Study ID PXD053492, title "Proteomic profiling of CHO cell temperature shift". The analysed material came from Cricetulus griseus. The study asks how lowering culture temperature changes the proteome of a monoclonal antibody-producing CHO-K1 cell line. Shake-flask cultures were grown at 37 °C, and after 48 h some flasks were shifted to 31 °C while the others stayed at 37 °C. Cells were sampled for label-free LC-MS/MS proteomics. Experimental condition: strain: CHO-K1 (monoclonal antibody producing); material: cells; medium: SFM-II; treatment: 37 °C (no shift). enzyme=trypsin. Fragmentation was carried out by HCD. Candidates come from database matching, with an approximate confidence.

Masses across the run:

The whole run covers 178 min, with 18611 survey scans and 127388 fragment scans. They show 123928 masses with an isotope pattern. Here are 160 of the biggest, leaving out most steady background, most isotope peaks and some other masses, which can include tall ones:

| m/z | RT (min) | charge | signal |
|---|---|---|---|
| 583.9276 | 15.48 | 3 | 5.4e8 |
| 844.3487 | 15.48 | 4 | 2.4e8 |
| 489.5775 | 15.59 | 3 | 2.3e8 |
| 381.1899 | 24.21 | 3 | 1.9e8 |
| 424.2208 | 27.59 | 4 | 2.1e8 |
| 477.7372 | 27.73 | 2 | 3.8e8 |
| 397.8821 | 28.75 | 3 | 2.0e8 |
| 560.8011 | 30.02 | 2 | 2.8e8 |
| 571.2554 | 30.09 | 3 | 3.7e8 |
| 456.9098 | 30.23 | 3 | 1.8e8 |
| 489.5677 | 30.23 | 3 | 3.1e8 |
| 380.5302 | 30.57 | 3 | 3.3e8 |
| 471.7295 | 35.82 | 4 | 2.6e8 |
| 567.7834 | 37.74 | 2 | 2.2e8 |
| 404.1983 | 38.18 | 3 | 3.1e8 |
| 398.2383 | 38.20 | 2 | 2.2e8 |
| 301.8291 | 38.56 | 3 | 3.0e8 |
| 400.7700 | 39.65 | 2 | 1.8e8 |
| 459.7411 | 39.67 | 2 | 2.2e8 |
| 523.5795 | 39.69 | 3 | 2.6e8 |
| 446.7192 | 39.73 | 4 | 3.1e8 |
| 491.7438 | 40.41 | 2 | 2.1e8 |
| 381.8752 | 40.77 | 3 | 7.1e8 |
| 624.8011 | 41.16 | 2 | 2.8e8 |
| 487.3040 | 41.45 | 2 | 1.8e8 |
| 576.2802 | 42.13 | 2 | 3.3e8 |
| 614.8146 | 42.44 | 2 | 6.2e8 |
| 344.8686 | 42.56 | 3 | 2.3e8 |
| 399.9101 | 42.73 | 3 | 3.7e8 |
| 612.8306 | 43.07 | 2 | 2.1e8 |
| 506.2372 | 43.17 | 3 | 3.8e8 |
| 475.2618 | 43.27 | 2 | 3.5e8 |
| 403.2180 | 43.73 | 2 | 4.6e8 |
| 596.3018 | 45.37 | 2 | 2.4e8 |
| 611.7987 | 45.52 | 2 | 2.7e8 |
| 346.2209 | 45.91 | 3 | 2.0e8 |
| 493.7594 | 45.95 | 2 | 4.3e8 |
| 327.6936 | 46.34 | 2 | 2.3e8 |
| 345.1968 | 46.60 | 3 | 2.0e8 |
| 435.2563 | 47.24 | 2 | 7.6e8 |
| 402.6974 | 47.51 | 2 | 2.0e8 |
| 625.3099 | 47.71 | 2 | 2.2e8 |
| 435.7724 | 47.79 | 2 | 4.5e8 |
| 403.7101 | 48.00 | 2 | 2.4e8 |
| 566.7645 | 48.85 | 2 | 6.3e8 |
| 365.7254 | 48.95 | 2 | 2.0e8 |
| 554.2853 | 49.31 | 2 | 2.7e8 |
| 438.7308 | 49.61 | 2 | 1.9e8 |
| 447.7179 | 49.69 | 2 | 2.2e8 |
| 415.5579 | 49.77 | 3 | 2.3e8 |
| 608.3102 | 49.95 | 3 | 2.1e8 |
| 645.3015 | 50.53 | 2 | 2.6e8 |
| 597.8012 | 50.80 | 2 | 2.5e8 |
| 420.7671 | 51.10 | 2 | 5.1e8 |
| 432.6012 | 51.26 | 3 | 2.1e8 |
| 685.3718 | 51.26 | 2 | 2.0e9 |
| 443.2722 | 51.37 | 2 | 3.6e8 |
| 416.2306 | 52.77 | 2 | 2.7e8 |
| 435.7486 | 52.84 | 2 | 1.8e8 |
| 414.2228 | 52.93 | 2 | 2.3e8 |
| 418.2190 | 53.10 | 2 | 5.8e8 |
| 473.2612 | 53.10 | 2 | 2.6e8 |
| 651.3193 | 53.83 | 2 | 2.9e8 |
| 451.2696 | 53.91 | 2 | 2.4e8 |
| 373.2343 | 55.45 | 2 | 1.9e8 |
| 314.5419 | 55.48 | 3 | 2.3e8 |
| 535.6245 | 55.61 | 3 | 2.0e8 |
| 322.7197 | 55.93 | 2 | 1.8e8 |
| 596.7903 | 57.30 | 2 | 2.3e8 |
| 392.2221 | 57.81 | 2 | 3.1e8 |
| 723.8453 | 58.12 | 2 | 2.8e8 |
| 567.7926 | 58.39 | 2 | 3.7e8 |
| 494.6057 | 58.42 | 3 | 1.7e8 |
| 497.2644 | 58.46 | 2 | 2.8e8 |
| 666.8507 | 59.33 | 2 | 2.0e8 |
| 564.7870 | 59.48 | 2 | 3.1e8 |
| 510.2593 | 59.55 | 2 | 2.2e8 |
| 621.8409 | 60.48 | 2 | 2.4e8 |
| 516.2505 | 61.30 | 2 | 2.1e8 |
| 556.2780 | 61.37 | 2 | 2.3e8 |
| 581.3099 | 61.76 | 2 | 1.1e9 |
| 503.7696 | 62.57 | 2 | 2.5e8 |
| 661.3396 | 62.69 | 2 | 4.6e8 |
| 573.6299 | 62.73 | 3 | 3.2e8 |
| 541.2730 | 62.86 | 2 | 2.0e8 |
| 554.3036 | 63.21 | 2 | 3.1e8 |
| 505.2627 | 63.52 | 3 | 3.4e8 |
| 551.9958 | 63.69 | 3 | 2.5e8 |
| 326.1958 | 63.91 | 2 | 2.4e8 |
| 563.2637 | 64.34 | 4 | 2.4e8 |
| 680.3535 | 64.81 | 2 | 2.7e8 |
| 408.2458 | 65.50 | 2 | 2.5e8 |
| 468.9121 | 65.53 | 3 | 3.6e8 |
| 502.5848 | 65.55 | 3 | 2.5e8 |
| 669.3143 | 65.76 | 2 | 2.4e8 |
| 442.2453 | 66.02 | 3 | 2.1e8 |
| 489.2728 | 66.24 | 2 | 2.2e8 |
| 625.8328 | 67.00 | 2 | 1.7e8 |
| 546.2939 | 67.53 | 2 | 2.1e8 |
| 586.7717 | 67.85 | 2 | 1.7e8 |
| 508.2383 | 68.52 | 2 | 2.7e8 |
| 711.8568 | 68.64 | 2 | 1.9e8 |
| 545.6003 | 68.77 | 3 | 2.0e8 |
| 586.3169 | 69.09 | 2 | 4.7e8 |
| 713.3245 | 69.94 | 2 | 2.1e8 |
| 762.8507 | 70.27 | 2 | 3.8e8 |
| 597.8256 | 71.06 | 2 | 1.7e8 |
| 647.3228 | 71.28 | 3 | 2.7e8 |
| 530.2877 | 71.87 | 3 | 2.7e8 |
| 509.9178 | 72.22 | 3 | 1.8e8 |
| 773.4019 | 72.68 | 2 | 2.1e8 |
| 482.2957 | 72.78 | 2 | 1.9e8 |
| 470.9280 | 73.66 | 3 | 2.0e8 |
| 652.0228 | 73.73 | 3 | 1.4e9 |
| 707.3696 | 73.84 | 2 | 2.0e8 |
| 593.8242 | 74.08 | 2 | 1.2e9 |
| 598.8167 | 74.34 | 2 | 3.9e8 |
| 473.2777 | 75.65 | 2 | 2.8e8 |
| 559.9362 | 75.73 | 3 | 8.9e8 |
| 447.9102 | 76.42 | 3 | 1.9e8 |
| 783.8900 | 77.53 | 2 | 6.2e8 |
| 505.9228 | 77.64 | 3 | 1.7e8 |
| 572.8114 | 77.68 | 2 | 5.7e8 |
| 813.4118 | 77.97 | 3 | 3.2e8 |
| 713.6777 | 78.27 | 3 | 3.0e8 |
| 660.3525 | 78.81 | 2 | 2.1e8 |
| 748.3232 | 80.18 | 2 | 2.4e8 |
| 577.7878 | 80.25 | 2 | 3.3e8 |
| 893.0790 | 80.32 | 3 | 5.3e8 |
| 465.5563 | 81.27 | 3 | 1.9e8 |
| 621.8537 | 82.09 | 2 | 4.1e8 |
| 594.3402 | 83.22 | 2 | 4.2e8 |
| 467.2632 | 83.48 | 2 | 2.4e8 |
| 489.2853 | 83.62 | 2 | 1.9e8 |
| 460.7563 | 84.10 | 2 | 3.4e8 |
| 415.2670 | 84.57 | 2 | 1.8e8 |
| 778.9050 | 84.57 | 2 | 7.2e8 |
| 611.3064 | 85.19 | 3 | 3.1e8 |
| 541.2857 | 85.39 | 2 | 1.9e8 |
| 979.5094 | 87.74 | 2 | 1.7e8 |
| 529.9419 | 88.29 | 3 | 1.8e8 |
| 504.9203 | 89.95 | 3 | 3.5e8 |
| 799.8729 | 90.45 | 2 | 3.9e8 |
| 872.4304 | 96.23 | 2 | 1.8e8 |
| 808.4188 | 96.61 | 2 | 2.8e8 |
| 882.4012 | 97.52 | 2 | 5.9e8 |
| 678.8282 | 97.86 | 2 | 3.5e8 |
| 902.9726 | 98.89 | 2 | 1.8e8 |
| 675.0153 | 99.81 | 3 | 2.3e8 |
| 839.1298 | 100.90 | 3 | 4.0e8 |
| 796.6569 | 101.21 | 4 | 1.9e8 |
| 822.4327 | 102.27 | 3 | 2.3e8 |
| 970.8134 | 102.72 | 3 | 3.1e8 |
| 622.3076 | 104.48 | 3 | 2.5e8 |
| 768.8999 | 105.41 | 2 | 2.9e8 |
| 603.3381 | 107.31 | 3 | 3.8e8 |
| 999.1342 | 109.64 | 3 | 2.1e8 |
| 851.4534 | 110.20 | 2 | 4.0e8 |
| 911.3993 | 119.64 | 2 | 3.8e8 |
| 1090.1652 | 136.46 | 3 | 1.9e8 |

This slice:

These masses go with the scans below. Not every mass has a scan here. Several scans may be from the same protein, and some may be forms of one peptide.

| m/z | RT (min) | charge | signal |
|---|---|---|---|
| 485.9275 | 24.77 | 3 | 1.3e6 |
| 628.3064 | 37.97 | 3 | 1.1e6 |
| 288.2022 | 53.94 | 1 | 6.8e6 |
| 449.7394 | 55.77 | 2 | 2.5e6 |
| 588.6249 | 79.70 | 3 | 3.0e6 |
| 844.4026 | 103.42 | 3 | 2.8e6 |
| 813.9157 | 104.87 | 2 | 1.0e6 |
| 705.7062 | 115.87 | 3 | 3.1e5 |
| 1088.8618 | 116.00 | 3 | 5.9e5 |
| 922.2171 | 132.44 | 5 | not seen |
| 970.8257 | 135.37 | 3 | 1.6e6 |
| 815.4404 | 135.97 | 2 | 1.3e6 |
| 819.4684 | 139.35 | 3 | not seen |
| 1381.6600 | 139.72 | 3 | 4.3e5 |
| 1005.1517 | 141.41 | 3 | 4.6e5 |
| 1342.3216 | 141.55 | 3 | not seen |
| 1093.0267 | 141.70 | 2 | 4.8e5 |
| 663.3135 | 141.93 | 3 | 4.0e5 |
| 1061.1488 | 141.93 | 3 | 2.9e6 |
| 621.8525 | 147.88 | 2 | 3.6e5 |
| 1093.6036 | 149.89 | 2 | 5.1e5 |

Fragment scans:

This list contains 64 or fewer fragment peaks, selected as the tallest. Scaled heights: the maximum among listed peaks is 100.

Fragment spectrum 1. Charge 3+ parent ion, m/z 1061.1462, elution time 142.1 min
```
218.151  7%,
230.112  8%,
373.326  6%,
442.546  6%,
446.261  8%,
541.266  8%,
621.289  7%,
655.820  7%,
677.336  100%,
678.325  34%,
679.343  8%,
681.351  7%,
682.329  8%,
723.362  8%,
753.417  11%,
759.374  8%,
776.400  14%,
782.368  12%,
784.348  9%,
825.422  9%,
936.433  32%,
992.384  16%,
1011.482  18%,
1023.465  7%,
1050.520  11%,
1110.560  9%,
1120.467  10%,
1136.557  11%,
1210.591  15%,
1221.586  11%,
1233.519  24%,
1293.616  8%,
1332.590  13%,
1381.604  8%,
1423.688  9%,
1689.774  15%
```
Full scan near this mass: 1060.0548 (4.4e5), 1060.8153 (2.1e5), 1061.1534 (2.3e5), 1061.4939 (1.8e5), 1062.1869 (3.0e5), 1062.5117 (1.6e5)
Suggested sequence: FGSSEIYNIVEAFDEVEDSLC[Carbamidomethyl]VPQYNR as its M+1 isotope, probability 60% / other, probability 40%
Labelled peaks: 677.34 [y5], 776.40 [y6], 936.43 [y7], 1136.56 [y9], 621.29 [b6], 784.35 [b7], 1011.48 [b9], 1110.56 [b10], 759.37 [y6-NH3], 1221.59 [b11-H2O], 1293.62 [b12-NH3]

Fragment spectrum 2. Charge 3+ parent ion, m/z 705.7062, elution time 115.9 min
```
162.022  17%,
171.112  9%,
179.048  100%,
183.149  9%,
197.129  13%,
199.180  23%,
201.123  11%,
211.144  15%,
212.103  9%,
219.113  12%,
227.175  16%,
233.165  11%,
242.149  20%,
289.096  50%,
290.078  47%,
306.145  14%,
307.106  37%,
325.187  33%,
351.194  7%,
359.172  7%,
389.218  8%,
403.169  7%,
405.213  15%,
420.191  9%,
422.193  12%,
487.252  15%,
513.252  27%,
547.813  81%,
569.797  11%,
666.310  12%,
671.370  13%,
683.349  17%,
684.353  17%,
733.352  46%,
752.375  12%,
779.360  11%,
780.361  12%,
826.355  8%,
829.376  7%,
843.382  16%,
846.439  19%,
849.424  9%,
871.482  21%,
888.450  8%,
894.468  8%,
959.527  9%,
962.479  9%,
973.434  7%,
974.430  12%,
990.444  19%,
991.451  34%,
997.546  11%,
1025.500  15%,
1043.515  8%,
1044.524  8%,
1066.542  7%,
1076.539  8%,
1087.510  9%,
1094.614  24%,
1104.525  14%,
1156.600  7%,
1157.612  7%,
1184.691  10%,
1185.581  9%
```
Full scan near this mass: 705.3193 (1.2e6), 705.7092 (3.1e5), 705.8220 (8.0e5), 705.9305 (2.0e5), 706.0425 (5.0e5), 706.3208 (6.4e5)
Suggested sequence: AGSNREDVLTLLLPVMGDSK, probability 75% / other, probability 25%
Labelled peaks: 733.35 [y7], 846.44 [y8], 959.53 [y9], 829.38 [b8], 1043.52 [b10], 1156.60 [b11], 1025.50 [b10-H2O], 513.25 [b10-H2O²⁺], 569.80 [b11-H2O²⁺], 1044.52 [b10 13C], 1157.61 [b11 13C]

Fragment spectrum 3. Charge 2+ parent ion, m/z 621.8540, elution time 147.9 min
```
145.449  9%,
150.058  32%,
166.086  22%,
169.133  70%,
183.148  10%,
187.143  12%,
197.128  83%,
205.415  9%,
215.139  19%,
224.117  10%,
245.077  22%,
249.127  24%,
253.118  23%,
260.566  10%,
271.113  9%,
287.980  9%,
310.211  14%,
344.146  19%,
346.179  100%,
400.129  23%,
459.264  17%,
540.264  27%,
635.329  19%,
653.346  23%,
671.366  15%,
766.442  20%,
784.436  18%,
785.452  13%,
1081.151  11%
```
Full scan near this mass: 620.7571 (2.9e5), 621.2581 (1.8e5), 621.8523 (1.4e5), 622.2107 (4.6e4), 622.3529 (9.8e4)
Suggested sequence: EDVLTLLLPVM, probability 99%
Labelled peaks: 150.06 [y1], 249.13 [y2], 346.18 [y3], 459.26 [y4], 245.08 [b2], 344.15 [b3], 671.37 [b6], 540.26 [b5-H2O], 653.35 [b6-H2O], 766.44 [b7-H2O], 169.13 [internal PV-CO], 187.14 [internal LT-CO], 197.13 [internal PV], 215.14 [internal LT], 310.21 [internal LPV]

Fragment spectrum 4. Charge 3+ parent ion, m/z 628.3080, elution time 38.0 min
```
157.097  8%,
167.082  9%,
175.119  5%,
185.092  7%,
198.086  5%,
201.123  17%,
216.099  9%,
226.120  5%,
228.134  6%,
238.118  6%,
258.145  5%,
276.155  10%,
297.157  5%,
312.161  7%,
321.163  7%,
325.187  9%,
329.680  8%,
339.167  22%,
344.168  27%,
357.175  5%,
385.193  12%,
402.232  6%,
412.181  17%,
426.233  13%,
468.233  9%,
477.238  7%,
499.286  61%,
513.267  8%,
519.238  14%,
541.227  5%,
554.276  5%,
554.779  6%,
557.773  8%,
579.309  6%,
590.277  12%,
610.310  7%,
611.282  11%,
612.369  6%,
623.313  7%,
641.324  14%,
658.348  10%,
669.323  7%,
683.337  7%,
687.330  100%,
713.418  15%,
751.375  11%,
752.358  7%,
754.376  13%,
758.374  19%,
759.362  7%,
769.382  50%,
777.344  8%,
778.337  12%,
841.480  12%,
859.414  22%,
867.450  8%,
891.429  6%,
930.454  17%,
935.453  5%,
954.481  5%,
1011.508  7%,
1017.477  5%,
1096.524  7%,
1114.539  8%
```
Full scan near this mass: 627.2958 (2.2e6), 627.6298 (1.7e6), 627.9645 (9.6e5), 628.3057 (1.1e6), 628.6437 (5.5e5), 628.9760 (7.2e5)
Suggested sequence: TPVQSQQPSATAPAGADEK, probability 98%
Labelled peaks: 276.16 [y2], 519.24 [y5], 590.28 [y6], 687.33 [y7], 344.17 [y7²⁺], 758.37 [y8], 859.41 [y9], 930.45 [y10], 1017.48 [y11], 1114.54 [y12], 557.77 [y12²⁺], 891.43 [y18²⁺], 426.23 [b4], 513.27 [b5], 641.32 [b6], 769.38 [b7], 258.15 [y2-H2O], 669.32 [y7-H2O], 1096.52 [y12-H2O], 623.31 [b6-H2O], 751.38 [b7-H2O], 752.36 [b7-NH3], 935.45 [b9-H2O], 157.10 [internal PS-CO], 167.08 [internal PS-H2O], 185.09 [internal PS], 198.09 [internal QS-H2O], 216.10 [internal QS], 226.12 [internal QP], 228.13 [internal VQ], 297.16 [internal APAG], 325.19 [internal PVQ], 357.18 [internal PSAT], 412.18 [internal PAGAD], 541.23 [internal PAGADE]

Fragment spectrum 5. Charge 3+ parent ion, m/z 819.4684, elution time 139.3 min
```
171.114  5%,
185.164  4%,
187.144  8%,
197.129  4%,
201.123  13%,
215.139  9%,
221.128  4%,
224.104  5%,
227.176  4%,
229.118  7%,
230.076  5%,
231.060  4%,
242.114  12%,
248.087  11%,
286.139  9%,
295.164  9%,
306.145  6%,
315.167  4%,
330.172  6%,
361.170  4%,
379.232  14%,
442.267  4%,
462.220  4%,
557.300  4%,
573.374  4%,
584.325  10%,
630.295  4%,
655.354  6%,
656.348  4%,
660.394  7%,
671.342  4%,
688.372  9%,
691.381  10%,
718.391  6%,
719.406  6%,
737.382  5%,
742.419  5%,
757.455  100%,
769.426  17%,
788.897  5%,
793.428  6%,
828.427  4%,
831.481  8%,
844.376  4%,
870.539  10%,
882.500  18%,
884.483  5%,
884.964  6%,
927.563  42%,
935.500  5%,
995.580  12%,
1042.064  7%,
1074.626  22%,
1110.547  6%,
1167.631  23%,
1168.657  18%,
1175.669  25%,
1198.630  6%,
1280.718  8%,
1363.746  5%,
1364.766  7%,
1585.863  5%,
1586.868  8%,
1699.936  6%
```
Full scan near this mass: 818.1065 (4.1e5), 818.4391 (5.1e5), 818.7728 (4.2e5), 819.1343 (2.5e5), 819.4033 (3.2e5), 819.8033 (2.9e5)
Suggested sequence: IRDGVLDILGDLTFGIPSVIVSR as its M+1 isotope, probability 99%
Labelled peaks: 573.37 [y5], 660.39 [y6], 757.46 [y7], 379.23 [y7²⁺], 870.54 [y8], 927.56 [y9], 1074.63 [y10], 1175.67 [y11], 769.43 [b7], 882.50 [b8], 995.58 [b9], 1167.63 [b11], 584.33 [b11²⁺], 1280.72 [b12], 691.38 [b13²⁺], 1585.86 [b15], 793.43 [b15²⁺], 1363.75 [b13-H2O], 1364.77 [b13-NH3], 171.11 [internal LG], 187.14 [internal LT-CO], 197.13 [internal LT-H2O], 201.12 [internal LD-CO], 215.14 [internal LT], 227.18 [internal IL], 229.12 [internal LD], 286.14 [internal LGD], 306.15 [internal TFG], 1586.87 [b15 13C]

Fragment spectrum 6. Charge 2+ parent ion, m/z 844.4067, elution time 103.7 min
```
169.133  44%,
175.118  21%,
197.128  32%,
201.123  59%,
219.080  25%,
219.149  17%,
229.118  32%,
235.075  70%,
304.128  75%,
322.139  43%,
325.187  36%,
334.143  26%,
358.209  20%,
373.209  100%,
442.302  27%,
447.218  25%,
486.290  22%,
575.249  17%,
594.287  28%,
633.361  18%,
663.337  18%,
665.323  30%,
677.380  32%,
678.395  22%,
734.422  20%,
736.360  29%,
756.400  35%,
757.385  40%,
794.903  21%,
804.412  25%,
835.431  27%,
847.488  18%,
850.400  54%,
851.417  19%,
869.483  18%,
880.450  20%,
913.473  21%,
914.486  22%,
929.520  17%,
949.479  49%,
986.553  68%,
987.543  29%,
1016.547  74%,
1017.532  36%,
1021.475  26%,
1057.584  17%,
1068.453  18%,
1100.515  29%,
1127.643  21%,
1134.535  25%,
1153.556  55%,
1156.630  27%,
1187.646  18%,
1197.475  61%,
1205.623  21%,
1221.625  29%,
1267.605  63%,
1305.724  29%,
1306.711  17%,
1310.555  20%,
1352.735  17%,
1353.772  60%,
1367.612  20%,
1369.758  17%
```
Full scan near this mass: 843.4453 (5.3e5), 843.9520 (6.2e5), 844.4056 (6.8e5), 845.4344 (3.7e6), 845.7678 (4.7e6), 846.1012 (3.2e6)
Suggested sequence: SSFVNGFVNAAFGQDK, probability 99%
Labelled peaks: 447.22 [y4], 594.29 [y5], 665.32 [y6], 736.36 [y7], 850.40 [y8], 949.48 [y9], 1153.56 [y11], 1267.61 [y12], 322.14 [b3], 304.13 [b3-H2O], 575.25 [b6-NH3]

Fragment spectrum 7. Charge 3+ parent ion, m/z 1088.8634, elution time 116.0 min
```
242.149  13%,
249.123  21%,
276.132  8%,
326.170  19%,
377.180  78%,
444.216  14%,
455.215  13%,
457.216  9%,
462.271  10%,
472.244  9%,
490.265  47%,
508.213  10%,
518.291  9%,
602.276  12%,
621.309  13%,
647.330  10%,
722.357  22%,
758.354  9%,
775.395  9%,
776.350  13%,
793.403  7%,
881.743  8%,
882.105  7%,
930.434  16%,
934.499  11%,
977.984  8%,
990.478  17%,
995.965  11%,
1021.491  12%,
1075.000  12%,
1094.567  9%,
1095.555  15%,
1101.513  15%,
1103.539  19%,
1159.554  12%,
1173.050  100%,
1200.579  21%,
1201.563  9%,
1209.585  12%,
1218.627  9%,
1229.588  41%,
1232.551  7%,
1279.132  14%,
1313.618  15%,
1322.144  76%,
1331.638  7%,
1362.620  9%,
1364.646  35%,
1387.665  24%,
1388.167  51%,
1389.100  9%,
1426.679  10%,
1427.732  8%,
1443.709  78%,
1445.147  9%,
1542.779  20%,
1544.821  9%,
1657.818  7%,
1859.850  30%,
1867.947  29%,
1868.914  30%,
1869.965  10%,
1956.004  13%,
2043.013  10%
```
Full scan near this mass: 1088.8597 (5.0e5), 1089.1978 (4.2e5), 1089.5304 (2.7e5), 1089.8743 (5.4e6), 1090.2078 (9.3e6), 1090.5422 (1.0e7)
Suggested sequence: TFQIMPEVEFSSPLDVPQDISQQEDQKK as its M+1 isotope, probability 99%
Labelled peaks: 518.29 [y4], 647.33 [y5], 775.40 [y6], 990.48 [y8], 1443.71 [y12], 722.36 [y12²⁺], 1542.78 [y13], 1657.82 [y14], 1867.95 [y16], 977.98 [y17²⁺], 1021.49 [y18²⁺], 1159.55 [y20²⁺], 1322.14 [y23²⁺], 1387.67 [y24²⁺], 249.12 [b2], 377.18 [b3], 490.27 [b4], 621.31 [b5], 758.35 [y6-NH3], 1200.58 [y10-H2O], 1201.56 [y10-NH3], 1426.68 [y12-NH3], 1313.62 [y23-NH3²⁺], 462.27 [a4], 242.15 [internal QI], 276.13 [internal FQ], 326.17 [internal PEV], 455.22 [internal PEVE], 1388.17 [y24²⁺ 13C]

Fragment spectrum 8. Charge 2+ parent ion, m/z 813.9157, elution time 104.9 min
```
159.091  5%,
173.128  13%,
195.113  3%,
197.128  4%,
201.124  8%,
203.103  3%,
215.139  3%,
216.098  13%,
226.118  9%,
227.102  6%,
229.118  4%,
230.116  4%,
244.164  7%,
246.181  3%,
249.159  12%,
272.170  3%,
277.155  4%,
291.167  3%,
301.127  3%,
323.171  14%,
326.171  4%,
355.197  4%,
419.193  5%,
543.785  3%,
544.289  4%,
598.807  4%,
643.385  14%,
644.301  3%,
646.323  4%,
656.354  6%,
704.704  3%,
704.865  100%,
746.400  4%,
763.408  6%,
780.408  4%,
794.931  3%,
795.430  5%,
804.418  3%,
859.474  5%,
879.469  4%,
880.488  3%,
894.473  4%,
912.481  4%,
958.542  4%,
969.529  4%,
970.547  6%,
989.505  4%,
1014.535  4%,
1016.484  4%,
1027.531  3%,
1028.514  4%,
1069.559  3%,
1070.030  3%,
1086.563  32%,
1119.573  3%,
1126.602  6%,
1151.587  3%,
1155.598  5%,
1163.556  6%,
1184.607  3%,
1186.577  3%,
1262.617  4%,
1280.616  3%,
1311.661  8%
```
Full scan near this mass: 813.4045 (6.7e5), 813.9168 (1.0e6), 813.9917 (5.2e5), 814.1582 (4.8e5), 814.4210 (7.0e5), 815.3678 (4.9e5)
Suggested sequence: FAPPQPPEPWSFVK, probability 90%
Labelled peaks: 246.18 [y2], 763.41 [y6], 989.51 [y8], 1086.56 [y9], 543.79 [y9²⁺], 1311.66 [y11], 704.87 [y12²⁺], 598.81 [y10-H2O²⁺], 323.17 [internal PPQ], 646.32 [internal PPQPPE], 159.09 [imm(W)], 544.29 [y9²⁺ 13C]

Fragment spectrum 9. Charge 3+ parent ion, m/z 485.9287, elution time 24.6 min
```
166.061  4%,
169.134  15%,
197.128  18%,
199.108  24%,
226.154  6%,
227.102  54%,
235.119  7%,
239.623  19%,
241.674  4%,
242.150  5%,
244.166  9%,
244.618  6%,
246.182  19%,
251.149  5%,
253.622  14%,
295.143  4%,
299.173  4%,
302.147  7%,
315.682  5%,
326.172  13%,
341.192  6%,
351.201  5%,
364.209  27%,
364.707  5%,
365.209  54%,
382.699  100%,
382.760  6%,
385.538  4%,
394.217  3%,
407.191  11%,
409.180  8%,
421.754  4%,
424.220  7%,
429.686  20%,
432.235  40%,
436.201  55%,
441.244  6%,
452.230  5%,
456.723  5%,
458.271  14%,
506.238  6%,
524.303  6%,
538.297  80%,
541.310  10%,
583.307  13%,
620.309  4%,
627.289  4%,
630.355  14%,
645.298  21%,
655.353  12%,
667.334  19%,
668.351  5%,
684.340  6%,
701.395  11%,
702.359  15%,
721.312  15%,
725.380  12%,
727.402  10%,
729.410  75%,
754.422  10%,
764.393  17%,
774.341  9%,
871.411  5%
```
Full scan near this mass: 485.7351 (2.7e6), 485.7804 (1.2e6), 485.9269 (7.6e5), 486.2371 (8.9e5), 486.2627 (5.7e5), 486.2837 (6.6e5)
Suggested sequence: HPSSPPVVNTVHGK, probability 90%
Labelled peaks: 341.19 [y3], 541.31 [y5], 655.35 [y6], 754.42 [y7], 524.30 [y10²⁺], 235.12 [b2], 409.18 [b4], 506.24 [b5], 253.62 [b5²⁺], 302.15 [b6²⁺], 702.36 [b7], 244.62 [b5-H2O²⁺], 684.34 [b7-H2O]

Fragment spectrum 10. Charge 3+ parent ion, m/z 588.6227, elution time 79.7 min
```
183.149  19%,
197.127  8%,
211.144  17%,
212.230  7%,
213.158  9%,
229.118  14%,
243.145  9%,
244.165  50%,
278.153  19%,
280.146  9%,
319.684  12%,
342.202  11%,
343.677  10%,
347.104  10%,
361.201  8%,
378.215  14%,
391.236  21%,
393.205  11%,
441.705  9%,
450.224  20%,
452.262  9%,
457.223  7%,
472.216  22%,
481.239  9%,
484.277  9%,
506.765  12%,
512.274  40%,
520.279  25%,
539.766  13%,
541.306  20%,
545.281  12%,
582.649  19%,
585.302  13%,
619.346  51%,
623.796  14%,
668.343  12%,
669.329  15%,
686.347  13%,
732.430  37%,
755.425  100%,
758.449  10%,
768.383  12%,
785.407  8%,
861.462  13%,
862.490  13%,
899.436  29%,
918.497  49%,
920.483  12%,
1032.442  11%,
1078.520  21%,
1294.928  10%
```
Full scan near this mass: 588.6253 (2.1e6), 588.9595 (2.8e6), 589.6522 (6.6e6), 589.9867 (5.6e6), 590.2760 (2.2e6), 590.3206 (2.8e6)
Suggested sequence: NKNDLTC[Carbamidomethyl]GEIVELMK, probability 99%
Labelled peaks: 278.15 [y2], 391.24 [y3], 520.28 [y4], 619.35 [y5], 732.43 [y6], 918.50 [y8], 1078.52 [y9], 539.77 [y9²⁺], 243.15 [b2], 472.22 [b4], 585.30 [b5], 686.35 [b6], 343.68 [b6²⁺], 1032.44 [b9], 668.34 [b6-H2O], 342.20 [internal EIV], 347.10 [internal C[Carbamidomethyl]GE]

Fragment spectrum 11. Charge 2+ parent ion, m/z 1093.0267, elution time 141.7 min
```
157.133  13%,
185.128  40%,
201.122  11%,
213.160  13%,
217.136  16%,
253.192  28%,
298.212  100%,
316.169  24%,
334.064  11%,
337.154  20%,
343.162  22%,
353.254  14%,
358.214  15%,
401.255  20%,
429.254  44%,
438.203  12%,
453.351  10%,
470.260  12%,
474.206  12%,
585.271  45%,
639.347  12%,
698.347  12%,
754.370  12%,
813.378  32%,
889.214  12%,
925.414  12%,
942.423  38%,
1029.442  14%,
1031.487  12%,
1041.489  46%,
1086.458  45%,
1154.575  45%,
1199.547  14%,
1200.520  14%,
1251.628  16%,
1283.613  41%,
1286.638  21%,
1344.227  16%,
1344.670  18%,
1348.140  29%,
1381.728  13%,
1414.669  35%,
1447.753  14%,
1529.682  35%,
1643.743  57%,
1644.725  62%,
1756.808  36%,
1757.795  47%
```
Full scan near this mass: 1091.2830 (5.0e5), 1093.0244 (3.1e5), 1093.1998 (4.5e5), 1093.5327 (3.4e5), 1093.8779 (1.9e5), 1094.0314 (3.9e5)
Suggested sequence: LALMLNDMELVEDIFTSCK, probability 99%
Labelled peaks: 337.15 [y3], 438.20 [y4], 585.27 [y5], 698.35 [y6], 813.38 [y7], 942.42 [y8], 1041.49 [y9], 1154.58 [y10], 1283.61 [y11], 1414.67 [y12], 1529.68 [y13], 1643.74 [y14], 1756.81 [y15], 185.13 [b2], 298.21 [b3], 429.25 [b4], 1031.49 [b9], 639.35 [b6-NH3], 754.37 [b7-NH3], 157.13 [a2], 401.26 [a4], 213.16 [internal LV], 316.17 [internal ALM], 343.16 [internal LND], 358.21 [internal LML]

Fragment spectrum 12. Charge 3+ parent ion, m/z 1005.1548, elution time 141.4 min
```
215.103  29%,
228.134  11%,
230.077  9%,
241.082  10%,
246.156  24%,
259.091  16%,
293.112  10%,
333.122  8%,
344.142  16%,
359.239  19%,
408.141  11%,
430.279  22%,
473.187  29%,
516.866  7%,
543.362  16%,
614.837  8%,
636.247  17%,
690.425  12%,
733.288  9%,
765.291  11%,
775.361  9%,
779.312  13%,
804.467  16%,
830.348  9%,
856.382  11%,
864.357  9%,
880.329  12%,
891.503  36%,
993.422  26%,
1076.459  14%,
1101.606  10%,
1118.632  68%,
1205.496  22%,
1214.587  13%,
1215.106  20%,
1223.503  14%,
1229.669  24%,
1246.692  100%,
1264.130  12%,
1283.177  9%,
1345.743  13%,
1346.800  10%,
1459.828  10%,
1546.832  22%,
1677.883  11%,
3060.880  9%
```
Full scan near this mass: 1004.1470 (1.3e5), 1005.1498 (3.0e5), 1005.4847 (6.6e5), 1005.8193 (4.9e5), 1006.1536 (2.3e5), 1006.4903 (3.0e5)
Suggested sequence: DVEEYEDLTEIMSNVQLNSNFLALAR, probability 99%
Labelled peaks: 246.16 [y2], 359.24 [y3], 430.28 [y4], 543.36 [y5], 690.43 [y6], 804.47 [y7], 891.50 [y8], 1118.63 [y10], 1246.69 [y11], 1345.74 [y12], 1459.83 [y13], 1546.83 [y14], 1677.88 [y15], 215.10 [b2], 344.14 [b3], 473.19 [b4], 636.25 [b5], 765.29 [b6], 880.33 [b7], 993.42 [b8], 1223.50 [b10], 1101.61 [y10-NH3], 1229.67 [y11-NH3], 614.84 [y11-H2O²⁺], 1076.46 [b9-H2O], 1205.50 [b10-H2O], 228.13 [internal VQ], 241.08 [internal EE-H2O], 259.09 [internal EE], 293.11 [internal EY], 333.12 [internal MSN], 408.14 [internal YED]

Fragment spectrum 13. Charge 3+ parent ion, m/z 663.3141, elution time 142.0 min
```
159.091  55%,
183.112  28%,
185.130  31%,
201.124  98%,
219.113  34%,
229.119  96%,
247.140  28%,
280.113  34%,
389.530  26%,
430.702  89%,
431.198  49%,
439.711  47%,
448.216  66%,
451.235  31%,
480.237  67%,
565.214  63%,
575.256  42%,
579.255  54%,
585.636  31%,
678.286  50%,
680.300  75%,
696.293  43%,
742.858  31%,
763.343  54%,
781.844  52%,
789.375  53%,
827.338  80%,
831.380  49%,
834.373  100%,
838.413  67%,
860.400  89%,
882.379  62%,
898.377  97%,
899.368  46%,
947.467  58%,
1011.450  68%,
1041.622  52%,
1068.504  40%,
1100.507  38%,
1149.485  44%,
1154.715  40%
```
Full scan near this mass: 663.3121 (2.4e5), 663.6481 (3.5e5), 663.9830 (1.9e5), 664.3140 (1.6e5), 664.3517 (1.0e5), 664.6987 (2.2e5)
Suggested sequence: C[Carbamidomethyl]FAADIISVLAM[Oxidation]TMSGER, probability 85% / other, probability 15%
Labelled peaks: 448.22 [y4], 579.26 [y5], 680.30 [y6], 827.34 [y7], 898.38 [y8], 1011.45 [y9], 565.21 [b5], 678.29 [b6], 763.34 [y7-CH4SO], 834.37 [y8-CH4SO], 860.40 [b8-H2O], 280.11 [a2]

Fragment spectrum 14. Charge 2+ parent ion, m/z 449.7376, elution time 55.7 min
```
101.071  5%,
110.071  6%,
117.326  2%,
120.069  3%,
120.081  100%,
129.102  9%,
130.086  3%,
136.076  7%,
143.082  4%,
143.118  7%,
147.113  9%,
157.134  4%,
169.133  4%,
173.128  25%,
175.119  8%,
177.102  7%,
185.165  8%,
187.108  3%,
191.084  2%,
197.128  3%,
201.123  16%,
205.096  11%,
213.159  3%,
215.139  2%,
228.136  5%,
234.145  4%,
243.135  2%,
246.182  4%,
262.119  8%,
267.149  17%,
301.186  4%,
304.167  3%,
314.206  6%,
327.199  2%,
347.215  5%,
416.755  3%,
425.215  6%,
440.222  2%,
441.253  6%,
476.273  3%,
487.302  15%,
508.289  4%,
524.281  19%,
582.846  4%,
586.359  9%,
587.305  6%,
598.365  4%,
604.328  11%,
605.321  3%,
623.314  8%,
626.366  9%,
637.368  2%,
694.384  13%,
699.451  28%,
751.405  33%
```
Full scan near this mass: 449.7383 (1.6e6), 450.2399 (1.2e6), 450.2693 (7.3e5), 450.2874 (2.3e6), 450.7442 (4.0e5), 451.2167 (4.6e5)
Suggested sequence: FGGIVYSR, probability 90%
Labelled peaks: 175.12 [y1], 425.22 [y3], 524.28 [y4], 637.37 [y5], 694.38 [y6], 751.41 [y7], 205.10 [b2], 262.12 [b3], 177.10 [a2], 185.17 [internal IV-CO], 213.16 [internal IV], 228.14 [internal GGI], 327.20 [internal GGIV], 120.08 [imm(F)], 136.08 [imm(Y)]

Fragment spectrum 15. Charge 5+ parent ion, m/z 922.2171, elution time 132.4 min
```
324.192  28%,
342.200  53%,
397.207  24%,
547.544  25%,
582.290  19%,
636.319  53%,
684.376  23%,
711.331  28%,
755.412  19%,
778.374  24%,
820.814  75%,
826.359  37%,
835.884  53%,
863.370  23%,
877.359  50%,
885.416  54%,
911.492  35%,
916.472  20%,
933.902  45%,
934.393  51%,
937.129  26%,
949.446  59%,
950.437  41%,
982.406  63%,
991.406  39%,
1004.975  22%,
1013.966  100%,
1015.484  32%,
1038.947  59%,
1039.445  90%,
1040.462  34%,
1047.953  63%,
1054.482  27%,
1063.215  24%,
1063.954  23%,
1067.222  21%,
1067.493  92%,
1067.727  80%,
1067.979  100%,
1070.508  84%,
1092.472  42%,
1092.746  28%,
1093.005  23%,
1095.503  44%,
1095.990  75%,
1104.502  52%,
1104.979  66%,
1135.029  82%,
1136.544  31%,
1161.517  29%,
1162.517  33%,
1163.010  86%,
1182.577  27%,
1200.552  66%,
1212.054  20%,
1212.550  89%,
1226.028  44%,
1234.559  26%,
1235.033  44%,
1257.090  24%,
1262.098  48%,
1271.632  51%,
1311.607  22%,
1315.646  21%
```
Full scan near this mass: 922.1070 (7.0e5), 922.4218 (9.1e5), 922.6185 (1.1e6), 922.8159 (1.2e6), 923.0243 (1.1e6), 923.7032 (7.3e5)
Suggested sequence: EIVPYNMAHNAEHEAC[Carbamidomethyl]DLLMEIEQVDMLEKDIDENAYSK, probability 99%
Labelled peaks: 397.21 [y3], 582.29 [y5], 711.33 [y6], 826.36 [y7], 1054.48 [y9], 1182.58 [y10], 1311.61 [y11], 778.37 [y13²⁺], 835.88 [y14²⁺], 885.42 [y15²⁺], 949.45 [y16²⁺], 1013.97 [y17²⁺], 1070.51 [y18²⁺], 1135.03 [y19²⁺], 1200.55 [y20²⁺], 1257.09 [y21²⁺], 342.20 [b3], 933.90 [b16²⁺], 991.41 [b17²⁺], 1047.95 [b18²⁺], 1104.50 [b19²⁺], 1004.98 [y17-H2O²⁺], 324.19 [b3-H2O], 982.41 [b17-H2O²⁺], 1038.95 [b18-H2O²⁺], 1039.45 [b18-NH3²⁺], 1095.50 [b19-H2O²⁺], 1095.99 [b19-NH3²⁺], 1161.52 [b20-NH3²⁺], 1226.03 [b21-NH3²⁺]

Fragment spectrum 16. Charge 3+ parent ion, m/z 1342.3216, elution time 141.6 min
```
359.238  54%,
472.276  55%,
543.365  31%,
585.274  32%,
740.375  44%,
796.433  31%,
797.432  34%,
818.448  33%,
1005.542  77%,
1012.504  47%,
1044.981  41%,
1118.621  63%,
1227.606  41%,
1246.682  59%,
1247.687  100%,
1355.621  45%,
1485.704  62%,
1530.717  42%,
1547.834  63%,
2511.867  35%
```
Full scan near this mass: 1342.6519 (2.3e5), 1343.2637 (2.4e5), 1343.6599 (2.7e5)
Against scan 12, this peptide measures about 1011.50 Da heavier. Recurring here: scan 12's y3, y5, y10 and y11.
Suggested sequence: HGVFLELSEDVEEYEDLTEIMSNVQLNSNFLALAR, probability 60% / other, probability 40%
Labelled peaks: 359.24 [y3], 543.37 [y5], 1005.54 [y9], 1118.62 [y10], 1246.68 [y11], 796.43 [b7], 1012.50 [b9]

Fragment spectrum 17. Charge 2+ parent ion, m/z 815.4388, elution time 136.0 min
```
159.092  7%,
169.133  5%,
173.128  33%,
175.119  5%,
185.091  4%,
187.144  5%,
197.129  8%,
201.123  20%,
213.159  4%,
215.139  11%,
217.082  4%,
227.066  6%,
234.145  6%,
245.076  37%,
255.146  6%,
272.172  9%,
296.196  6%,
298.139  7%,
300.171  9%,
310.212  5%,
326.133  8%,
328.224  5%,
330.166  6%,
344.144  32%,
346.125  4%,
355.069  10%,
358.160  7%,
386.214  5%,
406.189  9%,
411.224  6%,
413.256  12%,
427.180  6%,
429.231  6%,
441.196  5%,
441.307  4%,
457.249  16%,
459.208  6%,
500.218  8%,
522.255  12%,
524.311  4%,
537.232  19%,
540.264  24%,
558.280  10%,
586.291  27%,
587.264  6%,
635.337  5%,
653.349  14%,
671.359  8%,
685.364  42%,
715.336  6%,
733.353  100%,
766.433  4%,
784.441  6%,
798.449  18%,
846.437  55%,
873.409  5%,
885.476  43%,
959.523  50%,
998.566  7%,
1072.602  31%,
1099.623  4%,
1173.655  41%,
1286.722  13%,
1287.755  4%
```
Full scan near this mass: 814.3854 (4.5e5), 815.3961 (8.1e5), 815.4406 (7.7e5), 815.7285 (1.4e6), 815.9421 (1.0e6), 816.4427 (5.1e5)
Compared with scan 3, this peptide measures about 387.17 Da heavier. Recurring here: scan 3's b2, b3 and b6. Moved by the same mass: scan 3's y1 to 537.23 (y5 here), y3 to 733.35 (y7 here), y4 to 846.44 (y8 here).
Suggested sequence: EDVLTLLLPVMGDSK, probability 99%
Labelled peaks: 234.15 [y2], 406.19 [y4], 537.23 [y5], 733.35 [y7], 846.44 [y8], 959.52 [y9], 1072.60 [y10], 1173.66 [y11], 1286.72 [y12], 245.08 [b2], 344.14 [b3], 558.28 [b5], 671.36 [b6], 784.44 [b7], 715.34 [y7-H2O], 227.07 [b2-H2O], 326.13 [b3-H2O], 540.26 [b5-H2O], 653.35 [b6-H2O], 766.43 [b7-H2O], 217.08 [a2], 169.13 [internal PV-CO], 187.14 [internal LT-CO], 197.13 [internal PV], 213.16 [internal VL], 215.14 [internal LT], 310.21 [internal LPV], 328.22 [internal LTL], 429.23 [internal DVLT], 441.31 [internal LTLL], 500.22 [internal PVMGD]
Probably co-isolated: SIEWDLEDLDETISIVEANPR, 3+, precursor 815.40. Ions: 175.12 [y1], 201.12 [b2], 272.17 [y2], 330.17 [b3], 386.21 [y3], 457.25 [y4], 586.29 [y5], 685.36 [y6], 798.45 [y7], 885.48 [y8], 998.57 [y9]

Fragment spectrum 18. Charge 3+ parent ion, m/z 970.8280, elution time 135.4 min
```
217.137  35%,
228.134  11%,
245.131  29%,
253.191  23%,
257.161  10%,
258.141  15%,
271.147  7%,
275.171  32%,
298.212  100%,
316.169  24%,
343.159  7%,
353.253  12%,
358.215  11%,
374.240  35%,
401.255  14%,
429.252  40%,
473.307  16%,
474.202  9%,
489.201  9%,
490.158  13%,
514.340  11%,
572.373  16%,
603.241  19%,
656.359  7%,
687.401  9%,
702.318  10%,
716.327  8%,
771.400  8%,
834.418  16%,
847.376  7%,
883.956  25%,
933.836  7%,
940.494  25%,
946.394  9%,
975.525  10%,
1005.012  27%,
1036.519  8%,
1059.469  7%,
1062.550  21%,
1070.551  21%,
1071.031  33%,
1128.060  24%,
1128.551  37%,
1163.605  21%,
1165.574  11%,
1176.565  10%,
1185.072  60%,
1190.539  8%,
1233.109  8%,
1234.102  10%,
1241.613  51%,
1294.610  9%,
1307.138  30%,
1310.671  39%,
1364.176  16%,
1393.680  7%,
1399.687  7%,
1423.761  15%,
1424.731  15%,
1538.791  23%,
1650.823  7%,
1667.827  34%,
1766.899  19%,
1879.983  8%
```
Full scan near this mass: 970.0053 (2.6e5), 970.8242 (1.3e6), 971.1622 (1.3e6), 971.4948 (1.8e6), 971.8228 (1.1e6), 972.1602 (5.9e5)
Relative to scan 11, this peptide measures about 725.42 Da heavier. Shared peaks include scan 11's b3 and b4. Moved by the same mass: that scan's y4 to 1163.61 (y10 here), y5 to 1310.67 (y11 here), y6 to 1423.76 (y12 here), y7 to 1538.79 (y13 here), y8 to 1667.83 (y14 here).
Suggested sequence: LALMLNDMELVEDIFTSC[Carbamidomethyl]KDVVVQK, probability 99%
Labelled peaks: 275.17 [y2], 374.24 [y3], 473.31 [y4], 572.37 [y5], 687.40 [y6], 975.53 [y8], 1062.55 [y9], 1163.61 [y10], 1310.67 [y11], 1423.76 [y12], 1538.79 [y13], 1667.83 [y14], 834.42 [y14²⁺], 1766.90 [y15], 883.96 [y15²⁺], 1879.98 [y16], 940.49 [y16²⁺], 1005.01 [y17²⁺], 1128.06 [y19²⁺], 1185.07 [y20²⁺], 1241.61 [y21²⁺], 1307.14 [y22²⁺], 298.21 [b3], 429.25 [b4], 771.40 [b7], 257.16 [y2-H2O], 258.14 [y2-NH3], 1176.57 [y20-NH3²⁺], 1233.11 [y21-NH3²⁺], 401.26 [a4], 217.14 [internal LM-CO], 228.13 [internal LN], 245.13 [internal LM], 316.17 [internal ALM], 343.16 [internal LND], 358.22 [internal LML], 474.20 [internal MLND], 489.20 [internal DMEL], 490.16 [internal NDME]

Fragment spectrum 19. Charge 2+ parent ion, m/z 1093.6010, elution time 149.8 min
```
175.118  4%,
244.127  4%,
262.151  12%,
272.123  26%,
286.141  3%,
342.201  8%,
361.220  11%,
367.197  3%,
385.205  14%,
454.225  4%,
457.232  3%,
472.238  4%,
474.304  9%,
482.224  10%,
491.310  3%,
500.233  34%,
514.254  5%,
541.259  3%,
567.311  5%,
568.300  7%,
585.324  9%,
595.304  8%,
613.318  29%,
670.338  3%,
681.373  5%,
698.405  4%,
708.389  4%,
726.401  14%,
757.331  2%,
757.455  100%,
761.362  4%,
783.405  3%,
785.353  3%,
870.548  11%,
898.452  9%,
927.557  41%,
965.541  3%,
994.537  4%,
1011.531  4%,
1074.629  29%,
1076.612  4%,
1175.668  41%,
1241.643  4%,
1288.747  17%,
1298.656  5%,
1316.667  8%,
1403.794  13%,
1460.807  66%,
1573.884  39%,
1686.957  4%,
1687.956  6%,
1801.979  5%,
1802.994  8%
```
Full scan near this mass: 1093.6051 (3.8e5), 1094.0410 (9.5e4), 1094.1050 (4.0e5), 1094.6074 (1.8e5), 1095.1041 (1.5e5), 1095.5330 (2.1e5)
Suggested sequence: DGVLDILGDLTFGIPSVIVSR, probability 99%
Labelled peaks: 175.12 [y1], 262.15 [y2], 361.22 [y3], 474.30 [y4], 757.46 [y7], 870.55 [y8], 927.56 [y9], 1074.63 [y10], 1175.67 [y11], 1288.75 [y12], 1403.79 [y13], 1460.81 [y14], 1573.88 [y15], 1686.96 [y16], 1801.98 [y17], 272.12 [b3], 385.21 [b4], 500.23 [b5], 613.32 [b6], 726.40 [b7], 898.45 [b9], 1011.53 [b10], 1316.67 [b13], 367.20 [b4-H2O], 482.22 [b5-H2O], 595.30 [b6-H2O], 708.39 [b7-H2O], 1241.64 [b12-H2O], 1298.66 [b13-H2O], 244.13 [a3], 472.24 [a5], 585.32 [a6], 698.41 [a7], 286.14 [internal LGD], 342.20 [internal LDI], 1687.96 [y16 13C], 1802.99 [y17 13C]

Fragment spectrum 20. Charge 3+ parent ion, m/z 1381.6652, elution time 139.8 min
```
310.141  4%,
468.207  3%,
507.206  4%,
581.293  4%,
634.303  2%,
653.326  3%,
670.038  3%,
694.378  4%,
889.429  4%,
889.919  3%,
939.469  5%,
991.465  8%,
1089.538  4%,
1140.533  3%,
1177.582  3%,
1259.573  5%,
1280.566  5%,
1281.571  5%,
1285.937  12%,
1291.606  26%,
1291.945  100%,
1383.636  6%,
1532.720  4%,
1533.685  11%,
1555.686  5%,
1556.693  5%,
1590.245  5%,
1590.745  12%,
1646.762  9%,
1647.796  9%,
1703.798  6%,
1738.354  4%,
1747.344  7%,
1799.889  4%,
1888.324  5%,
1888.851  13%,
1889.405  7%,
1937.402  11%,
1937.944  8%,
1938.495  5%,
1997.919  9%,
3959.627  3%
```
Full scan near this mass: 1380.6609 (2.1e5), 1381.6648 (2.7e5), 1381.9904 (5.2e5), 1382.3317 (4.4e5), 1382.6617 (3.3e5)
Suggested sequence: not identified

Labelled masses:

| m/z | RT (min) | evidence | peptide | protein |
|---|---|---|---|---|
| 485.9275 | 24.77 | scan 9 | HPSSPPVVNTVHGK | Carboxylic ester hydrolase (A0A9J7FJ68) |
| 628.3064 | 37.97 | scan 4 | TPVQSQQPSATAPAGADEK | Psmd2 |
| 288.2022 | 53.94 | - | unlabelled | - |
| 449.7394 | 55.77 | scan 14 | FGGIVYSR | Aacs |
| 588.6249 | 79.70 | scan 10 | NKNDLTC[Carbamidomethyl]GEIVELMK | CASP 3 |
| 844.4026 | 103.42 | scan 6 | SSFVNGFVNAAFGQDK | Psmd2 |
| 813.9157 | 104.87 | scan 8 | FAPPQPPEPWSFVK | Carboxylic ester hydrolase (A0A9J7FJ68) |
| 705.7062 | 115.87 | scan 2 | AGSNREDVLTLLLPVMGDSK (uncertain) | Psmd2, if the peptide is right |
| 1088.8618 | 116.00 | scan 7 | TFQIMPEVEFSSPLDVPQDISQQEDQKK as its M+1 isotope | Phactr4 |
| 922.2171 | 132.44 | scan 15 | EIVPYNMAHNAEHEAC[Carbamidomethyl]DLLMEIEQVDMLEKDIDENAYSK | Psmd2 |
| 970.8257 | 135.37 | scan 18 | LALMLNDMELVEDIFTSC[Carbamidomethyl]KDVVVQK | Psmd2 |
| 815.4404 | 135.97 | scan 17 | EDVLTLLLPVMGDSK | Psmd2 |
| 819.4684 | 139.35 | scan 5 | IRDGVLDILGDLTFGIPSVIVSR as its M+1 isotope | Carboxylic ester hydrolase (A0A9J7FJ68) |
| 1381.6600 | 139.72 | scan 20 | unlabelled | - |
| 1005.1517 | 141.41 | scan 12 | DVEEYEDLTEIMSNVQLNSNFLALAR | Psmd2 |
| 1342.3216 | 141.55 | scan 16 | HGVFLELSEDVEEYEDLTEIMSNVQLNSNFLALAR (uncertain) | Psmd2, if the peptide is right |
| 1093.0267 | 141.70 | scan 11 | LALMLNDMELVEDIFTSCK | Psmd2 |
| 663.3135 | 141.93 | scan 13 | C[Carbamidomethyl]FAADIISVLAM[Oxidation]TMSGER | Psmd2 |
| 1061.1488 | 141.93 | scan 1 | FGSSEIYNIVEAFDEVEDSLC[Carbamidomethyl]VPQYNR as its M+1 isotope (uncertain) | Aacs, if the peptide is right |
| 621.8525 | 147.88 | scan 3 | EDVLTLLLPVM | Psmd2 |
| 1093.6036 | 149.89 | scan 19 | DGVLDILGDLTFGIPSVIVSR | Carboxylic ester hydrolase (A0A9J7FJ68) |

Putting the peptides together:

- Scans 3, 4, 6, 11, 12, 13, 15, 17 and 18: 9 peptides of 26S proteasome non-ATPase regulatory subunit 2 (Psmd2, A0A061IBI6). These scans cover residues 9-27, 120-137, 190-228, 268-292, 310-335, 374-389 and 495-509 of its 908 residues. Scans 2 and 16 may belong here too.
- Scans 5, 8, 9 and 19: 4 peptides of Carboxylic ester hydrolase (LOC100769145, A0A9J7FJ68). These scans cover residues 41-54, 87-100 and 433-455 of its 583 residues.